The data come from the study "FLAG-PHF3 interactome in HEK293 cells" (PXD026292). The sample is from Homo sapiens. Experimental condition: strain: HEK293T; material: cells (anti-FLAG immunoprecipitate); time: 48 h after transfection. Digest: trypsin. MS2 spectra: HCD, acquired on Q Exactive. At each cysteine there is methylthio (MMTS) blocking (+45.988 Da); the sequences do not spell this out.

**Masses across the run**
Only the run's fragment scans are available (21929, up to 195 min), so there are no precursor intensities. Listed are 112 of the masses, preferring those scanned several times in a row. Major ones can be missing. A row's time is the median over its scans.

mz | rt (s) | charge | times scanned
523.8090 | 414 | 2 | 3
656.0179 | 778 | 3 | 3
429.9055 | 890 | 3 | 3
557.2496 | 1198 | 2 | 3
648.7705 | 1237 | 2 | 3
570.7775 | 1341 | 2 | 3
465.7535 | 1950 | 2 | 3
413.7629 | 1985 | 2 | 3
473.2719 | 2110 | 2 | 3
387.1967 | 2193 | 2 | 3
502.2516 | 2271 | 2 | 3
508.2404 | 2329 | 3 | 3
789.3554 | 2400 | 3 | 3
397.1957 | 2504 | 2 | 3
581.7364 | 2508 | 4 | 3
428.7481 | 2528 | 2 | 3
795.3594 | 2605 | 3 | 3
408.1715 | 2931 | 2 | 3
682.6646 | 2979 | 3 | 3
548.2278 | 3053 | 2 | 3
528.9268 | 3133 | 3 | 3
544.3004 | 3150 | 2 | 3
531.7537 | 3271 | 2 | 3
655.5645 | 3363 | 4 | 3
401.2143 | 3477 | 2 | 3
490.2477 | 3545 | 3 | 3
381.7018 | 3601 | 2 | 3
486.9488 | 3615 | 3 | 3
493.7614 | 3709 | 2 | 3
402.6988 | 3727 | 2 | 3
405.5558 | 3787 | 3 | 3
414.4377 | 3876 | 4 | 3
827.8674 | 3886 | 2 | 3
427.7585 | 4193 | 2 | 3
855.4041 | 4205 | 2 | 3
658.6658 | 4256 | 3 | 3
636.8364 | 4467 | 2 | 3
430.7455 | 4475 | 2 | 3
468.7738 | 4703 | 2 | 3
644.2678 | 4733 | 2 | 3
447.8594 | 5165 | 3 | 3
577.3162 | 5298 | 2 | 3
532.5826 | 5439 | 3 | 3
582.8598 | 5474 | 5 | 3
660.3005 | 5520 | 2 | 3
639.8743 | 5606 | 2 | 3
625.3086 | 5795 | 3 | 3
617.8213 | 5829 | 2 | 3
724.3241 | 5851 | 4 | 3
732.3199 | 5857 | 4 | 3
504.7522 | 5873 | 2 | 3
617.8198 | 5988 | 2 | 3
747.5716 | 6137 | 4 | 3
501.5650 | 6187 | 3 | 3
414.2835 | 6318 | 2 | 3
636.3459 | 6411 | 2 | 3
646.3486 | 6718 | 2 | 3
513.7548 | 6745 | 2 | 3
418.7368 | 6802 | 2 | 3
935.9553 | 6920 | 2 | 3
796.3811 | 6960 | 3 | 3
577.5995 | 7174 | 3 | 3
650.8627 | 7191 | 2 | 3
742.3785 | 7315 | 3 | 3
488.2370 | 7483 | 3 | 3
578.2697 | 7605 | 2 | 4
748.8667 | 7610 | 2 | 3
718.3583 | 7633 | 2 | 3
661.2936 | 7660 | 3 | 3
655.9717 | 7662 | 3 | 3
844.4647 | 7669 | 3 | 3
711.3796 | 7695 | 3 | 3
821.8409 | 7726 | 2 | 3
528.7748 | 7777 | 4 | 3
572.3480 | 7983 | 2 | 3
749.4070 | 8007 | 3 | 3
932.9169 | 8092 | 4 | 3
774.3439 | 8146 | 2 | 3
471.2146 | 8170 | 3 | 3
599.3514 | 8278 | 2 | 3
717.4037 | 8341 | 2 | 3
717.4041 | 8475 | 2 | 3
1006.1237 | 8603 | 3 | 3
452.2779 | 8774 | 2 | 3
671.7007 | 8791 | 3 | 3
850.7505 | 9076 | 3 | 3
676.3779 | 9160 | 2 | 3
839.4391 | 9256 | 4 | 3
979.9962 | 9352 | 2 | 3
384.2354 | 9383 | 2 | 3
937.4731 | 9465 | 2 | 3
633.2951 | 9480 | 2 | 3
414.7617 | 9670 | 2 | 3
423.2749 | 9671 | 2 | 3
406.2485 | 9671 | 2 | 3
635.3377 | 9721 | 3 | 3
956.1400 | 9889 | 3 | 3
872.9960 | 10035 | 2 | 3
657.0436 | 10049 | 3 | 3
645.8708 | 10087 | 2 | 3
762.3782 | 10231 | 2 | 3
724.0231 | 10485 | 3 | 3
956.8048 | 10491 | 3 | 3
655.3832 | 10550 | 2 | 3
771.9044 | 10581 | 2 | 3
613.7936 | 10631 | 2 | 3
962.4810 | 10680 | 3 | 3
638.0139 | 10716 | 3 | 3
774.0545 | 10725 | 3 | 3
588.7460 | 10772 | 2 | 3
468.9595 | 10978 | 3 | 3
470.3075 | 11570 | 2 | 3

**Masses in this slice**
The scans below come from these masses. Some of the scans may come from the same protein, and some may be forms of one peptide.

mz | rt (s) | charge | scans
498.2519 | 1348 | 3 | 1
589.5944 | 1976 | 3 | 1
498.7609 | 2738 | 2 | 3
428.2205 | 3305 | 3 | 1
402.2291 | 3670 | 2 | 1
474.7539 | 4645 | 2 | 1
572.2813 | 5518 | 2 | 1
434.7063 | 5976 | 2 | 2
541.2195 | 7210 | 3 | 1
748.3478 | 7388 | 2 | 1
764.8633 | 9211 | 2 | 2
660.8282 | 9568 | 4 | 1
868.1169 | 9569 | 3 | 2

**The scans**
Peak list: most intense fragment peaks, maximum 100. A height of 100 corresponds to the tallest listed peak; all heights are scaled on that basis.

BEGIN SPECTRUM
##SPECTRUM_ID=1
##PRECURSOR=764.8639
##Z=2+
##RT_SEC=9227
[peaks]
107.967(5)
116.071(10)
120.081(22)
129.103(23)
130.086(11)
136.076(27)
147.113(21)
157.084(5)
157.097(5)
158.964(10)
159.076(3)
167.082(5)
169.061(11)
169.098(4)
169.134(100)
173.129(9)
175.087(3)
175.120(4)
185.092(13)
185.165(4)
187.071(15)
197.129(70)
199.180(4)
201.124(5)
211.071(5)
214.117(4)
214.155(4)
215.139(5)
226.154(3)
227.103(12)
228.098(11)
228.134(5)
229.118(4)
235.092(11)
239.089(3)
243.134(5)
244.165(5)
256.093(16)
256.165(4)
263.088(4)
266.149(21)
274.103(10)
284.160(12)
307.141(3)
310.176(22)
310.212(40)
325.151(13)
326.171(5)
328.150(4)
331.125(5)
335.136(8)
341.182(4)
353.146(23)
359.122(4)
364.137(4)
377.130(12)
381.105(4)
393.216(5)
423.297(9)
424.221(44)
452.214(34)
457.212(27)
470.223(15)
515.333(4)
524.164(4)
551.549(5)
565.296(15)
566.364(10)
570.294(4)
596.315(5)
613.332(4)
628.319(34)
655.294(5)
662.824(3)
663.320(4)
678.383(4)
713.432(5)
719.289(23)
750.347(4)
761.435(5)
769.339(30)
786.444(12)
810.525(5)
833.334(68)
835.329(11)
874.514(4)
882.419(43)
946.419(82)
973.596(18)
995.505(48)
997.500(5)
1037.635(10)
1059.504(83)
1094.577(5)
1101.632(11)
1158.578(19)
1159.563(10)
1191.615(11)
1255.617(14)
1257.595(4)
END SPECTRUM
Explained peaks: y1 +K (147.113), y2 +Y (310.176), y3 +M[Oxidation] (457.212), y4 +L (570.294), y5 +C (719.289), y6 +N (833.334), y7 +L (946.419), y8 +L (1059.504), y9 +V (1158.578), y10 +P (1255.617), y10^2 (628.319), b2 +EG (187.071), b3 +S (274.103), b5 +PV (470.223), y1-18 (129.103), y1-17 (130.086), y3-64 (393.216), y5-64 (655.294), y6-64 (769.339), y7-64 (882.419), y8-64 (995.505), y9-64 (1094.577), y10-64^2 (596.315), y11-18^2 (662.824), y11-17^2 (663.320), b2-18 (169.061), b3-18 (256.093), b4-18 (353.146), b5-18 (452.214), b6-18 (565.296), b7-18 (678.383), a2 (159.076), internal-SP-28 (157.097), internal-SP-18 (167.082), internal-PV-28 (169.134), internal-SP (185.092), internal-PV (197.129), internal-LN (228.134), internal-CL-28 (235.092), internal-CL (263.088), internal-SPV-18 (266.149), internal-SPV (284.160), internal-PVL (310.212), internal-GSPV (341.182), internal-LNC (377.130), internal-PVLL (423.297), internal-NCLM[Oxidation] (524.164), immonium Y (136.076)
Top candidate: EGSPVLLNCLM[Oxidation]YK
Certainty: 99%
Source protein: Dolichyl-diphosphooligosaccharide--protein glycosyltransferase subunit STT3A (STT3A, P46977)

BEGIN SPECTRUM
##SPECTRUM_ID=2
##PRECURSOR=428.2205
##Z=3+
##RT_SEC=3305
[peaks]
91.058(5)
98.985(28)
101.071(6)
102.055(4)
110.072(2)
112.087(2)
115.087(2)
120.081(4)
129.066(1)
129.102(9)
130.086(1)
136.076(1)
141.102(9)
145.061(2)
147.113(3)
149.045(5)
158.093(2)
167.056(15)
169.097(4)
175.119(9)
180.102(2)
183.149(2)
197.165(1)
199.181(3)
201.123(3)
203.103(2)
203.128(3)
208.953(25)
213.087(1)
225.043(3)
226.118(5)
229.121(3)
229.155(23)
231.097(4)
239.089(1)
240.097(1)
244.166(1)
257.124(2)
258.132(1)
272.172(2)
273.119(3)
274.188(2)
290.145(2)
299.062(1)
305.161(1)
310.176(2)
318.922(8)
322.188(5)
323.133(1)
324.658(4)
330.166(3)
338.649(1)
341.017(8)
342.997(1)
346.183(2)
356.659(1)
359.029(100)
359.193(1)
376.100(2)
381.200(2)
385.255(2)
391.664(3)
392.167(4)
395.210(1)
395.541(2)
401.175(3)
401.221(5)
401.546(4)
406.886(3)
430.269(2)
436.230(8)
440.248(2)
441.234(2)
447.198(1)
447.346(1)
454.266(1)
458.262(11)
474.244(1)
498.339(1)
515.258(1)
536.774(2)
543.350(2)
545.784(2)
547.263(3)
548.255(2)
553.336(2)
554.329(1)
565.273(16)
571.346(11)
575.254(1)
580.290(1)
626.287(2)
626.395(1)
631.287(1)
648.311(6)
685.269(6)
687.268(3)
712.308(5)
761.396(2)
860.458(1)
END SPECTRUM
Explained peaks: y1 +R (175.119), y2 +F (322.188), y3 +N (436.230), y4 +E (565.273), y5 +M[Oxidation] (712.308), y5^2 (356.659), b3 +KTE (359.193), b3^2 (180.102), b4 +V (458.262), b5 +L (571.346), y1-17 (158.093), y2-17 (305.161), y4-18 (547.263), y5-64 (648.311), y5-64^2 (324.658), y6-64 (761.396), y7-64 (860.458), b4-18 (440.248), b4-17 (441.234), b5-18 (553.336), a4 (430.269), a5 (543.350), prec-64^3 (406.886), immonium E (102.055), immonium R-17 (112.087), immonium F (120.081)
Top candidate: KTEVLM[Oxidation]ENFR
Certainty: 99%
Source protein: RuvB-like 1 (RUVBL1, Q9Y265)

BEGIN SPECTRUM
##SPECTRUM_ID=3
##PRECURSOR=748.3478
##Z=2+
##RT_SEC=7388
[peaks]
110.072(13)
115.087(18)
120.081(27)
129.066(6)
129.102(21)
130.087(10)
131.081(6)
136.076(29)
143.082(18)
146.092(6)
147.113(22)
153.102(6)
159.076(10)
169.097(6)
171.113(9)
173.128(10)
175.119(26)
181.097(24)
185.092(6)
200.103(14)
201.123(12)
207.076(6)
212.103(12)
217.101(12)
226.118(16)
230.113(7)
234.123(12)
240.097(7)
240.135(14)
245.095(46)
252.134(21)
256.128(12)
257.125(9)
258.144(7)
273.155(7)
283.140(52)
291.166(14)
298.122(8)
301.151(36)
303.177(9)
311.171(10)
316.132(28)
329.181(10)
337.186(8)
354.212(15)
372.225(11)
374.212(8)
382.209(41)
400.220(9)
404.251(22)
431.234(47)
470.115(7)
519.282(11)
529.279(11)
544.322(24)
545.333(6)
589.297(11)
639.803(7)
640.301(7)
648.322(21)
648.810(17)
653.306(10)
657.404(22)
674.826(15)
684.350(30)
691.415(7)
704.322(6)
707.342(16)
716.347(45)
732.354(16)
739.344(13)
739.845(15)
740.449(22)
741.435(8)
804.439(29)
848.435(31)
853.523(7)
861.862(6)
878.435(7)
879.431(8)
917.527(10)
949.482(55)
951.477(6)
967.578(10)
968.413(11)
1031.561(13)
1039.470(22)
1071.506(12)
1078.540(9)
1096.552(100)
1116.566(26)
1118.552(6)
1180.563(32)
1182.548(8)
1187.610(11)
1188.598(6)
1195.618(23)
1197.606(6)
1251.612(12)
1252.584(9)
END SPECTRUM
Explained peaks: y1 +R (175.119), y2 +Q (303.177), y3 +A (374.212), y4 +G (431.234), y5 +L (544.322), y6 +L (657.404), y7 +M[Oxidation] (804.439), y8 +I (917.527), y9 +N (1031.561), y10 +C (1180.563), y11 +A (1251.612), y12^2 +P (674.826), b2 +M[Oxidation]P (245.095), b3 +A (316.132), y8-64 (853.523), y10-64 (1116.566), b2-64 (181.097), b3-64 (252.134), b3-18 (298.122), a2 (217.101), prec-64^2 (716.347), prec-18^2 (739.344), prec-17^2 (739.845), internal-GAQ (257.125)
Top candidate: M[Oxidation]PACNIM[Oxidation]LLGAQR
Certainty: 99%
Source protein: U4/U6 small nuclear ribonucleoprotein Prp31 (PRPF31, Q8WWY3)

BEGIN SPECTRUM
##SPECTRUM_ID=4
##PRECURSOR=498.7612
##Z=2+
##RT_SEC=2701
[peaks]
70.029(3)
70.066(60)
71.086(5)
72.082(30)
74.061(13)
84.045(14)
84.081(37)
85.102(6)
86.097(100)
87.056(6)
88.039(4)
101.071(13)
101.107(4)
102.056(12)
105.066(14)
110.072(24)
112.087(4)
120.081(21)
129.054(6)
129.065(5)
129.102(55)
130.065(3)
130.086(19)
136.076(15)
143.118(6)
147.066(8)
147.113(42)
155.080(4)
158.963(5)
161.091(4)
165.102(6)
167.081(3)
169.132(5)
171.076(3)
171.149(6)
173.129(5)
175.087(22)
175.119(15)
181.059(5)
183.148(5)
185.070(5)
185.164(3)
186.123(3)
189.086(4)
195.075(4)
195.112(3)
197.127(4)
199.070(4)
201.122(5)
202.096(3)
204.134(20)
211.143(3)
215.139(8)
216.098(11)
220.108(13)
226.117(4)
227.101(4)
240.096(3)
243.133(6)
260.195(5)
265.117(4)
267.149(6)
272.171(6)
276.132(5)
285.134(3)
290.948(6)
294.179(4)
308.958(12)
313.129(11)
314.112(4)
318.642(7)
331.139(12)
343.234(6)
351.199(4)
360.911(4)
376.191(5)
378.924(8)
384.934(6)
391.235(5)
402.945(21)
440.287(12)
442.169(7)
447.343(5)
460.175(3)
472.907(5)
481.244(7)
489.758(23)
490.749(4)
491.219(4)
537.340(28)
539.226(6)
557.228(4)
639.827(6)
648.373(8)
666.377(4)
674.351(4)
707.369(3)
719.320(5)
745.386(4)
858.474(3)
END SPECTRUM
Explained peaks: y1 +K (147.113), y3 +PV (343.234), y4 +P (440.287), y5 +P (537.340), y6 +E (666.377), b2 +W[Oxidation]Q (331.139), b3 +E (460.175), b4 +P (557.228), y1-18 (129.102), y1-17 (130.086), y6-18 (648.373), b2-18 (313.129), b2-17 (314.112), b3-18 (442.169), b4-18 (539.226), a1 (175.087), prec-18^2 (489.758), internal-PPV (294.179), internal-PPPV (391.235), immonium P (70.066), immonium V (72.082), immonium E-18 (84.045), immonium K-17 (84.081), immonium Q (101.071), immonium K (101.107), immonium E (102.056)
Top candidate: W[Oxidation]QEPPPVK
Certainty: 45%
Other possibilities: QW[Oxidation]EPPPVK - 15%; none of these - 40%
Source protein: U4/U6 small nuclear ribonucleoprotein Prp31 (PRPF31, Q8WWY3), if the peptide is right

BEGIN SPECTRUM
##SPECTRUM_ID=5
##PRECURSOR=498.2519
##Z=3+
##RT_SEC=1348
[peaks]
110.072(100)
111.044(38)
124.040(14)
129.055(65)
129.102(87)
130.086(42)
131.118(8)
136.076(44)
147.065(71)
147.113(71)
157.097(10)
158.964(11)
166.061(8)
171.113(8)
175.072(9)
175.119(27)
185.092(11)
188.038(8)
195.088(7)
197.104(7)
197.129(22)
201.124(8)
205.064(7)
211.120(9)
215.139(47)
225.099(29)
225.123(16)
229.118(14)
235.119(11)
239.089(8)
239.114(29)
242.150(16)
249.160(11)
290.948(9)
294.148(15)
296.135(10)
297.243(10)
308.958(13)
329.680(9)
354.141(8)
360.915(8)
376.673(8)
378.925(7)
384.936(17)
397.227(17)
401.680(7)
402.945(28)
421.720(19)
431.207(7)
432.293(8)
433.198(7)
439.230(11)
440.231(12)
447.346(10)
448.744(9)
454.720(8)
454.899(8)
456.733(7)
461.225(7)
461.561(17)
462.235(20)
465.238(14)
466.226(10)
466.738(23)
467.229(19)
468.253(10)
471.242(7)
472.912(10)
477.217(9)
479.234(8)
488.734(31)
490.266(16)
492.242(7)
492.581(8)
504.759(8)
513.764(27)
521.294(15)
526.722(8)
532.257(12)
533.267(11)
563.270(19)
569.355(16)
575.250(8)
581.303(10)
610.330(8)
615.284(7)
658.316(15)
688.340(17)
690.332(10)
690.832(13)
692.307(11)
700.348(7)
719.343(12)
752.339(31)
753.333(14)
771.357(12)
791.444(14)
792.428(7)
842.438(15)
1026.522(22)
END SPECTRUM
Explained peaks: y1 +K (147.113), y5 (521.294), y6^2 +H (329.680), y8 +PS (842.438), y8^2 (421.720), y9^2 +S (465.238), y10 +P (1026.522), y10^2 (513.764), y13^2 +DTH (690.332), b2 +ID (229.118), b4 +TH (467.229), y1-18 (129.102), y1-17 (130.086), y10-18^2 (504.759), b12-18^2 (615.284), a2 (201.124), a4 (439.230), prec-17^3 (492.581), internal-DTH (354.141), immonium H (110.072), y13^2 isotope (690.832)
Top candidate: IDTHPSPSHSSTVK
Certainty: 99%
Source protein: THO complex subunit 2 (THOC2, Q8NI27)

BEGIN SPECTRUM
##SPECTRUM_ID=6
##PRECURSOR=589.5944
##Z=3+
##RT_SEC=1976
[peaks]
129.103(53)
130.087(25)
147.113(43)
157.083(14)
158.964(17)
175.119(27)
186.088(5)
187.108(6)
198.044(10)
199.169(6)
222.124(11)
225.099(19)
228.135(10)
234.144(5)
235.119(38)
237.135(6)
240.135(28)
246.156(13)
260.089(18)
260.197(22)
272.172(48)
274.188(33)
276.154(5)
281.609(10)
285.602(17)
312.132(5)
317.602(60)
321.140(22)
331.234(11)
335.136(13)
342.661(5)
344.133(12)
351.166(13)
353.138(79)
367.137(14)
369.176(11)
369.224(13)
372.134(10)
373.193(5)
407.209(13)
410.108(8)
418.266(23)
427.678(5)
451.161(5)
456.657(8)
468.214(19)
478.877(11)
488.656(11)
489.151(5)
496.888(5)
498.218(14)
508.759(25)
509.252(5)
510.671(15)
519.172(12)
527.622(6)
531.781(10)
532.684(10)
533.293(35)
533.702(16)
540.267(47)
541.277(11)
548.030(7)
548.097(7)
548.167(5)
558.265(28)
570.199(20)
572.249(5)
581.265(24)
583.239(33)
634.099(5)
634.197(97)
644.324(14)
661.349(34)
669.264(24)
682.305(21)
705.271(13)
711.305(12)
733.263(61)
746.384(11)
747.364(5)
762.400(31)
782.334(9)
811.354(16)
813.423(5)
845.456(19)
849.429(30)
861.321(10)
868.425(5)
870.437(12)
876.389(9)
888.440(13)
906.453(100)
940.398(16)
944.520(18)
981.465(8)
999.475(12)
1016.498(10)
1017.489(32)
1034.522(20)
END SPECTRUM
Explained peaks: y1 +K (147.113), y2 +I (260.197), y3 +A (331.234), y4 +S (418.266), y5 +D (533.293), y6 +Q (661.349), y7 +T (762.400), y8 +S (849.429), y9 +G (906.453), b2 +SH (225.099), b3 +M[Oxidation] (372.134), b4 +M[Oxidation] (519.172), b4^2 (260.089), b5 +D (634.197), b5^2 (317.602), b6 +V (733.263), b6^2 (367.137), b7 +Q (861.321), y1-18 (129.103), y1-17 (130.087), y6-17 (644.324), y7-17^2 (373.193), y9-18 (888.440), y10-18 (1016.498), y10-17 (1017.489), y10-18^2 (508.759), b5-64 (570.199), b6-64 (669.264), b8-17^2 (451.161), a6 (705.271), internal-QG (186.088), internal-VQ (228.135), internal-M[Oxidation]M[Oxidation]D (410.108)
Top candidate: SHM[Oxidation]M[Oxidation]DVQGSTQDSAIK
Certainty: 99%
Source protein: Protein disulfide-isomerase A4 (PDIA4, P13667)

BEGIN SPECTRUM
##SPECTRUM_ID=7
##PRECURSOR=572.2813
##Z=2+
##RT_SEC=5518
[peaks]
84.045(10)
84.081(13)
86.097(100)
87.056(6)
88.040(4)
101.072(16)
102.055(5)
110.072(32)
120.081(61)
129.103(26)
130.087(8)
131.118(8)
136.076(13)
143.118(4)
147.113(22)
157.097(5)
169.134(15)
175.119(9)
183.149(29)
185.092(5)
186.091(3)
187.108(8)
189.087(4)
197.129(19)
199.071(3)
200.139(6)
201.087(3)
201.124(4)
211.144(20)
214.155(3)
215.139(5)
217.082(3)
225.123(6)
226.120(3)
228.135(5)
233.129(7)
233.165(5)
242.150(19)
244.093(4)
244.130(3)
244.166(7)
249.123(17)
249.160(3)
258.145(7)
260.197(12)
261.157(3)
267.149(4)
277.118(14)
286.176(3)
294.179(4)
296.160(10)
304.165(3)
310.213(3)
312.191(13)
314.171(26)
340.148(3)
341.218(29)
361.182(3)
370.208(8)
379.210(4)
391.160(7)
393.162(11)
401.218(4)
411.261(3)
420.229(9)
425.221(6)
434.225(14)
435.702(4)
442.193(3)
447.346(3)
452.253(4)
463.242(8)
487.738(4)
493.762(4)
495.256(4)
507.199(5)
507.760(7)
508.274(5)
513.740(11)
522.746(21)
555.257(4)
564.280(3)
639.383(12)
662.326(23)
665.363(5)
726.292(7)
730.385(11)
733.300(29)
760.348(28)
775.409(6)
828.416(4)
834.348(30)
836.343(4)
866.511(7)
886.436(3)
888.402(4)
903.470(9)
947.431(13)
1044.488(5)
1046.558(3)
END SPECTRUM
Explained peaks: y1 +K (147.113), y3 +PC (393.162), y6 +PEN (733.300), y7 +T (834.348), y8 +I (947.431), y9 +P (1044.488), y9^2 (522.746), b2 +VP (197.129), b3 +I (310.213), b4 +T (411.261), y1-18 (129.103), y1-17 (130.087), y9-18^2 (513.740), a2 (169.134), internal-PIT-18 (294.179), internal-PIT (312.191), internal-TPEN (442.193), immonium E-18 (84.045), immonium K-17 (84.081), immonium L/I (86.097), immonium N (87.056), immonium E (102.055)
Top candidate: VPITPENPCK
Certainty: 99%
Source protein: ORC ubiquitin ligase 1 (OBI1, Q5W0B1)
Apparently also in the isolation window: LQQLPADFGR, charge 2, m/z 572.81; its peaks: y1 (175.119), b2 (242.150), b3 (370.208), y3 (379.210), y6 (662.326), y7 (775.409), y8 (903.470)

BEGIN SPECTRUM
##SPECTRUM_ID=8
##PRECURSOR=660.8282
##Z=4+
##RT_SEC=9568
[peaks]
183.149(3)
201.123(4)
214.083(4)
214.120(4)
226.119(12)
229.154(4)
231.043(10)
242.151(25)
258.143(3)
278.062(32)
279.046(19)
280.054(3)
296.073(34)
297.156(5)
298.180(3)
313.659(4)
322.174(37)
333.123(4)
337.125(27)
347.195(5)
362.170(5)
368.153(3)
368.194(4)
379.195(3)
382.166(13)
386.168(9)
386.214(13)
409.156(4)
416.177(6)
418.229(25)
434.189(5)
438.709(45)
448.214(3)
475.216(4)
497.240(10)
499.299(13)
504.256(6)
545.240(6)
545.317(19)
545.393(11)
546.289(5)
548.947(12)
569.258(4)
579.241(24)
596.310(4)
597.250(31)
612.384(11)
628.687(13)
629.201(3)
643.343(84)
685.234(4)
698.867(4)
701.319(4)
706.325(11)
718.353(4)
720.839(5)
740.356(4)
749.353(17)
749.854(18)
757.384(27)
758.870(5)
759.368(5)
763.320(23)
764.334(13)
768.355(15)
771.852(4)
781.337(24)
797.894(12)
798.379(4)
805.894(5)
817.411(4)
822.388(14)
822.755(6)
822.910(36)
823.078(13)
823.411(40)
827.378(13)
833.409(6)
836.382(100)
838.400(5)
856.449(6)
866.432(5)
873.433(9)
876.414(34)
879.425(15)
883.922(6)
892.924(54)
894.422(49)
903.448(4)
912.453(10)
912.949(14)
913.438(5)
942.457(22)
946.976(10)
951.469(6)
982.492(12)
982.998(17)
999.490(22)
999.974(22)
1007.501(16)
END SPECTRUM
Explained peaks: no ion series assigned
Top candidate: no confident match

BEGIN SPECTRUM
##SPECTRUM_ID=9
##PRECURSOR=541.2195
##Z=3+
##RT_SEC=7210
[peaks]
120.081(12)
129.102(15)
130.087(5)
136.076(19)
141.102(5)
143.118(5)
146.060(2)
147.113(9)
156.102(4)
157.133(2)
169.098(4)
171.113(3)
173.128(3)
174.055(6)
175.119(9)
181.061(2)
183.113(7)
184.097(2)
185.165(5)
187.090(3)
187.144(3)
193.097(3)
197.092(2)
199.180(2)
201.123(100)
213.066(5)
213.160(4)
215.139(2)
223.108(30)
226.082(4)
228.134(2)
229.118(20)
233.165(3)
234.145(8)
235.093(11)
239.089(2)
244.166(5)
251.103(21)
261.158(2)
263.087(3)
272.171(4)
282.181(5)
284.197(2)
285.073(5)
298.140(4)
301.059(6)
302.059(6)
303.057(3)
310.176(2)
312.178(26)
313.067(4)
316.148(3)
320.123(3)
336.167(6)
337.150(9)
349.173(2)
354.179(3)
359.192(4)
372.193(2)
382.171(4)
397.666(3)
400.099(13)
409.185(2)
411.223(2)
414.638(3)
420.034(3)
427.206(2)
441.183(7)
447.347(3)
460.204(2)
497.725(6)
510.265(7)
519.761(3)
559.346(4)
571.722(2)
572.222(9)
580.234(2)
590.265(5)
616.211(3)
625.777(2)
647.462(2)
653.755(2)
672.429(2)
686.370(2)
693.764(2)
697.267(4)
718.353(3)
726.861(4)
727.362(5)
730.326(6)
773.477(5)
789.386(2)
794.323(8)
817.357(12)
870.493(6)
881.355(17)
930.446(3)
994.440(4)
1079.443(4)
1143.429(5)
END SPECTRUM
Explained peaks: y1 +R (175.119), y2 +H (312.178), y3 +D (427.206), y4 +Y (590.265), y6 +GM[Oxidation] (794.323), y6^2 (397.666), y7 +S (881.355), y7^2 (441.183), y8 +L (994.440), y8^2 (497.725), y9 +C (1143.429), y9^2 (572.222), y10^2 +Y (653.755), y11^2 +S (697.267), b2 +DL (229.118), b3 +S (316.148), y6-64 (730.326), y7-64 (817.357), y7-64^2 (409.185), y8-64 (930.446), y9-64 (1079.443), b3-18 (298.140), a2 (201.123), internal-SYC (400.099), immonium Y (136.076)
Top candidate: DLSYCLSGM[Oxidation]YDHR
Certainty: 99%
Source protein: Heterogeneous nuclear ribonucleoprotein F (HNRNPF, P52597)

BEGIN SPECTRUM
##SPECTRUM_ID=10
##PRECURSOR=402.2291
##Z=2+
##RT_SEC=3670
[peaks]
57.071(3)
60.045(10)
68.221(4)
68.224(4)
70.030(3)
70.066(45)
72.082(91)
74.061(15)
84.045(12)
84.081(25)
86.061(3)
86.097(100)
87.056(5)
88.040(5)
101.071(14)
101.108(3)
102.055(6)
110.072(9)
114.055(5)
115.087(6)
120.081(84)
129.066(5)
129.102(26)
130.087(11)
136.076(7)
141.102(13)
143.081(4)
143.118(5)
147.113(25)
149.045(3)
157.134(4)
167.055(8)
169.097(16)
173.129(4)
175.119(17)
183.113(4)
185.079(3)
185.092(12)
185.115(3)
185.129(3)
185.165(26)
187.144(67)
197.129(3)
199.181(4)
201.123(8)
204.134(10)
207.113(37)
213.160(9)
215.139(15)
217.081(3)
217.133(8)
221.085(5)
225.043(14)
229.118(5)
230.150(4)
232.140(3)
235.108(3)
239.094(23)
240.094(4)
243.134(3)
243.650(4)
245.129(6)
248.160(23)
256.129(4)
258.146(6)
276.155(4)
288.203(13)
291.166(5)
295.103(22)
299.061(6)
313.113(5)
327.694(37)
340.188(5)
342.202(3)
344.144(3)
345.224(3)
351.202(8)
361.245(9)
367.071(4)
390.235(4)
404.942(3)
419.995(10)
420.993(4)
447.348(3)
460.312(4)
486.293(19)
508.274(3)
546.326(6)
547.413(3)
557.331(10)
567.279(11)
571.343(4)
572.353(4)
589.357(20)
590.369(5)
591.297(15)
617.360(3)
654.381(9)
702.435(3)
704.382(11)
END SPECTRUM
Explained peaks: y1 +K (147.113), y2 +T (248.160), y3 +L (361.245), y5 +DD (591.297), y6 +L (704.382), b2 +VL (213.160), y1-18 (129.102), y1-17 (130.087), y2-18 (230.150), a2 (185.165), internal-LDD (344.144), immonium V (72.082), immonium T (74.061), immonium K-17 (84.081), immonium L/I (86.097), immonium D (88.040), immonium K (101.108)
Top candidate: VLDDLTK
Certainty: 95%
Source protein: E3 ubiquitin-protein ligase listerin (LTN1, O94822)

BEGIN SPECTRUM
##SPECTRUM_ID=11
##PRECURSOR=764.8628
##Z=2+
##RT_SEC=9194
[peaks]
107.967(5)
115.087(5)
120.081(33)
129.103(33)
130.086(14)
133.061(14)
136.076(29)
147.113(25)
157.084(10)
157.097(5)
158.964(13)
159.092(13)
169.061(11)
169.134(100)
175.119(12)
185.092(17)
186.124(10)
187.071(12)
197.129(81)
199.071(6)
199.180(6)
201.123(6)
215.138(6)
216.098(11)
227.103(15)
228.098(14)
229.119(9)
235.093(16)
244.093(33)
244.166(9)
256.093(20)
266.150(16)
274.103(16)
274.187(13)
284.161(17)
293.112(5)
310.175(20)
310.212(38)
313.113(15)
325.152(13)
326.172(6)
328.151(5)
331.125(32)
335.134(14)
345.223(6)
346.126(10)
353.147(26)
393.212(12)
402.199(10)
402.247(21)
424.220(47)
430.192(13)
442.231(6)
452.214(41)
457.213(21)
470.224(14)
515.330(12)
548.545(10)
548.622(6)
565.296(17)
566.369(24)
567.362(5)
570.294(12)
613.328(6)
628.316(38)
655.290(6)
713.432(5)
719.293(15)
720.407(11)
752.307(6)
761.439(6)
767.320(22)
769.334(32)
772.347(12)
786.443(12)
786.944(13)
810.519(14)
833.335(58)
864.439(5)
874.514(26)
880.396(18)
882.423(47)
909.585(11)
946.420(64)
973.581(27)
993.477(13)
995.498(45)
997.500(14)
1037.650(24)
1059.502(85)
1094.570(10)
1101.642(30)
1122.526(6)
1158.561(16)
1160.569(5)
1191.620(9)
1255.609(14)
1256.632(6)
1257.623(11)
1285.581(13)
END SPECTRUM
The same precursor as scan 1. Recurring here: that scan's y3, y4, y5, y6, y7, y8, y9 and y10^2.
Explained peaks: y1 +K (147.113), y2 +Y (310.175), y3 +M[Oxidation] (457.213), y4 +L (570.294), y5 +C (719.293), y6 +N (833.335), y7 +L (946.420), y8 +L (1059.502), y9 +V (1158.561), y10^2 +P (628.316), b2 +EG (187.071), b3 +S (274.103), b5 +PV (470.224), y1-18 (129.103), y1-17 (130.086), y3-64 (393.212), y5-64 (655.290), y6-64 (769.334), y7-64 (882.423), y8-64 (995.498), y9-64 (1094.570), y10-64 (1191.620), b2-18 (169.061), b3-18 (256.093), b4-18 (353.147), b5-18 (452.214), b6-18 (565.296), a5 (442.231), internal-SPV-18 (266.150), internal-SPV (284.161), internal-PVL (310.212), immonium Y (136.076)
Top candidate: EGSPVLLNCLM[Oxidation]YK
Certainty: 99%
Source protein: Dolichyl-diphosphooligosaccharide--protein glycosyltransferase subunit STT3A (STT3A, P46977)

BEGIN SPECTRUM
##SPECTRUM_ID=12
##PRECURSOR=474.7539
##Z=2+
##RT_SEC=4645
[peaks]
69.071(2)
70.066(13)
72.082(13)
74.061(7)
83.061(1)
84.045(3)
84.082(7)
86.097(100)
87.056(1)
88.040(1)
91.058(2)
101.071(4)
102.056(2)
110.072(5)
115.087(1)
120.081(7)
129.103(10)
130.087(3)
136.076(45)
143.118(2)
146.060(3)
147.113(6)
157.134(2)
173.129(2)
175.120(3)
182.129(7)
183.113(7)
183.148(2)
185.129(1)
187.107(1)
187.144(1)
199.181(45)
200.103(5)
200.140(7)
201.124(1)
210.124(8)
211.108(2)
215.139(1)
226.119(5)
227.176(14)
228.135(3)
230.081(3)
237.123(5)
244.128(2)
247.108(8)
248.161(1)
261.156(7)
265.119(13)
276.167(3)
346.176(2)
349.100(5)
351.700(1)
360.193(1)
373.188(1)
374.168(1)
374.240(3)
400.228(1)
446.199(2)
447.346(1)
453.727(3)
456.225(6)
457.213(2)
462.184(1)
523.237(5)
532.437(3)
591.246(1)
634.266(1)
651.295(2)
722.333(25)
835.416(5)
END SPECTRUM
Explained peaks: y1 +K (147.113), y2 +N (261.156), y3 +L (374.240), y4 +C (523.237), y5 +Q (651.295), y6 +A (722.333), y7 +I (835.416), b2 +II (227.176), y1-18 (129.103), y1-17 (130.087), y2-17 (244.128), y5-17 (634.266), a2 (199.181), internal-IA-28 (157.134), internal-IA (185.129), internal-AQ (200.103), internal-LN-28 (200.140), internal-LN (228.135), internal-AQC (349.100), internal-IAQC (462.184), immonium Q-17 (84.045), immonium K-17 (84.082), immonium L/I (86.097), immonium N (87.056), immonium Q (101.071)
Top candidate: IIAQCLNK
Certainty: 99%
Source protein: NADH dehydrogenase [ubiquinone] iron-sulfur protein 2, mitochondrial (NDUFS2, O75306)

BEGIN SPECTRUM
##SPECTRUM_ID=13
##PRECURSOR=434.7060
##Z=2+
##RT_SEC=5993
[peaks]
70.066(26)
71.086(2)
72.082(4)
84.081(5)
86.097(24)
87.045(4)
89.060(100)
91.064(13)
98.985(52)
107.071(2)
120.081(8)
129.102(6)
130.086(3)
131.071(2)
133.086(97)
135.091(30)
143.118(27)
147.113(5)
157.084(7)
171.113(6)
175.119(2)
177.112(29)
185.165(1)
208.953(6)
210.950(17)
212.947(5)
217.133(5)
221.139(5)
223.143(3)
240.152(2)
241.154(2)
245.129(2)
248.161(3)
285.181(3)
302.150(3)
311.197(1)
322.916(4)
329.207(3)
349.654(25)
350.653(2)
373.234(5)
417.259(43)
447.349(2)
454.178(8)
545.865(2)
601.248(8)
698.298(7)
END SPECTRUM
Explained peaks: y1 +K (147.113), y2 +T (248.161), y4 +GC (454.178), y5 +F (601.248), y6 +P (698.298), y6^2 (349.654), b2 +GL (171.113), y1-18 (129.102), y1-17 (130.086), a2 (143.118), internal-PFG (302.150), immonium P (70.066), immonium K-17 (84.081), immonium L/I (86.097), immonium F (120.081)
Top candidate: GLPFGCTK
Certainty: 99%
Source protein: Heterogeneous nuclear ribonucleoprotein F (HNRNPF, P52597)

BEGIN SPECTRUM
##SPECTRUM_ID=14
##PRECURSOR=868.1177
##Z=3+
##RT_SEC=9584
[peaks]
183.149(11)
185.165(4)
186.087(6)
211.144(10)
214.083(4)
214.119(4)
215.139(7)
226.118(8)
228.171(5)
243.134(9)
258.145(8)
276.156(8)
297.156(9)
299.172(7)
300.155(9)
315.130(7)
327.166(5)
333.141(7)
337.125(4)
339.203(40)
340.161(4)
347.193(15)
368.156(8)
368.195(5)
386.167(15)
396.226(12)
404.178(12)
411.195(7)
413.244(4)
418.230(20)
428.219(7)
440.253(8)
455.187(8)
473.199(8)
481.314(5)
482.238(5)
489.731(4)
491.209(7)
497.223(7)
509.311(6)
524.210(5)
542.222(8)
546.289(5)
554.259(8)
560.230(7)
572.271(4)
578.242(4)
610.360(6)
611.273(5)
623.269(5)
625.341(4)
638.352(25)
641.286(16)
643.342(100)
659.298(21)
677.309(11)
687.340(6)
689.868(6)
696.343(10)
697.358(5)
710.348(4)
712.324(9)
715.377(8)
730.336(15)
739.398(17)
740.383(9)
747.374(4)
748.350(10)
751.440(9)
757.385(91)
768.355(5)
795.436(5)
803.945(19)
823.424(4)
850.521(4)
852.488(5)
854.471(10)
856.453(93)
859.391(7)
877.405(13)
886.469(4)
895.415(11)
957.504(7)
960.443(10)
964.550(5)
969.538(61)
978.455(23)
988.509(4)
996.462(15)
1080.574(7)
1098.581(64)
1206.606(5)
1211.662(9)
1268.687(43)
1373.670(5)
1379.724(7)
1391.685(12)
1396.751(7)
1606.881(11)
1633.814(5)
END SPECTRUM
Explained peaks: y2 +EK (276.156), y3 +A (347.193), y4 +A (418.230), y5 +Q (546.289), y6 +P (643.342), y7 +N (757.385), y8 +V (856.453), y9 +I (969.538), y10 +E (1098.581), y11 +L (1211.662), y12 +G (1268.687), y13 +Q (1396.751), y15 +PL (1606.881), y15^2 (803.945), y16^2 +T (854.471), b4 (333.141), b5 +A (404.178), b6 +S (491.209), b7 +S (578.242), b8 +V (677.309), b9 +A (748.350), b10 +F (895.415), b11 +T (996.462), b13 +PL (1206.606), b15 +QG (1391.685), b17 +LE (1633.814), y2-18 (258.145), y10-18 (1080.574), y13-17 (1379.724), y13-18^2 (689.868), y15-17^2 (795.436), b3-18 (214.083), b4-18 (315.130), b5-18 (386.167), b6-18 (473.199), b7-18 (560.230), b8-18 (659.298), b9-18 (730.336), b10-18 (877.405), b11-18 (978.455), b15-18 (1373.670), internal-PL-28 (183.149), internal-QG (186.087), internal-PL (211.144), internal-VN (214.119), internal-LE-28 (215.139), internal-PQ (226.118), internal-LE (243.134), internal-PQA (297.156), internal-LQG (299.172), internal-GLE (300.155), internal-PLQ (339.203), internal-NPQ (340.161), internal-PQAA (368.195), internal-PLQG (396.226), internal-TPLQ (440.253), internal-PLQGL (509.311), internal-PLQGLE (638.352)
Top candidate: SSGTASSVAFTPLQGLEIVNPQAAEK
Certainty: 99%
Source protein: U4/U6 small nuclear ribonucleoprotein Prp31 (PRPF31, Q8WWY3)

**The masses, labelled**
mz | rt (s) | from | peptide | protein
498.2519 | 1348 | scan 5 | IDTHPSPSHSSTVK | THOC2
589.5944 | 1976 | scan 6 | SHM[Oxidation]M[Oxidation]DVQGSTQDSAIK | PDIA4
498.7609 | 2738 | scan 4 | W[Oxidation]QEPPPVK (only a guess) | PRPF31, if the peptide is right
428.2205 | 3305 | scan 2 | KTEVLM[Oxidation]ENFR | RUVBL1
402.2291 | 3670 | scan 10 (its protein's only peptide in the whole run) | VLDDLTK | LTN1 (rests on one peptide)
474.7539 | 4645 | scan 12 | IIAQCLNK | NDUFS2
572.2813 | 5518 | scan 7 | VPITPENPCK | OBI1
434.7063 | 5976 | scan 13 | GLPFGCTK | HNRNPF
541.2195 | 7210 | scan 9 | DLSYCLSGM[Oxidation]YDHR | HNRNPF
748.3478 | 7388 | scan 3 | M[Oxidation]PACNIM[Oxidation]LLGAQR | PRPF31
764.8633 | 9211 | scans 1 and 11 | EGSPVLLNCLM[Oxidation]YK | STT3A
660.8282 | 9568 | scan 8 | no label | -
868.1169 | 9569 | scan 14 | SSGTASSVAFTPLQGLEIVNPQAAEK | PRPF31

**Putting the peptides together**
- Scans 3 and 14: 2 peptides of U4/U6 small nuclear ribonucleoprotein Prp31 (PRPF31, Q8WWY3). These scans cover residues 244-256 and 445-470 of its 499 residues. Scan 4 may belong here too.
- Scans 9 and 13: 2 peptides of Heterogeneous nuclear ribonucleoprotein F (HNRNPF, P52597). These scans cover residues 117-124 and 263-275 of its 415 residues.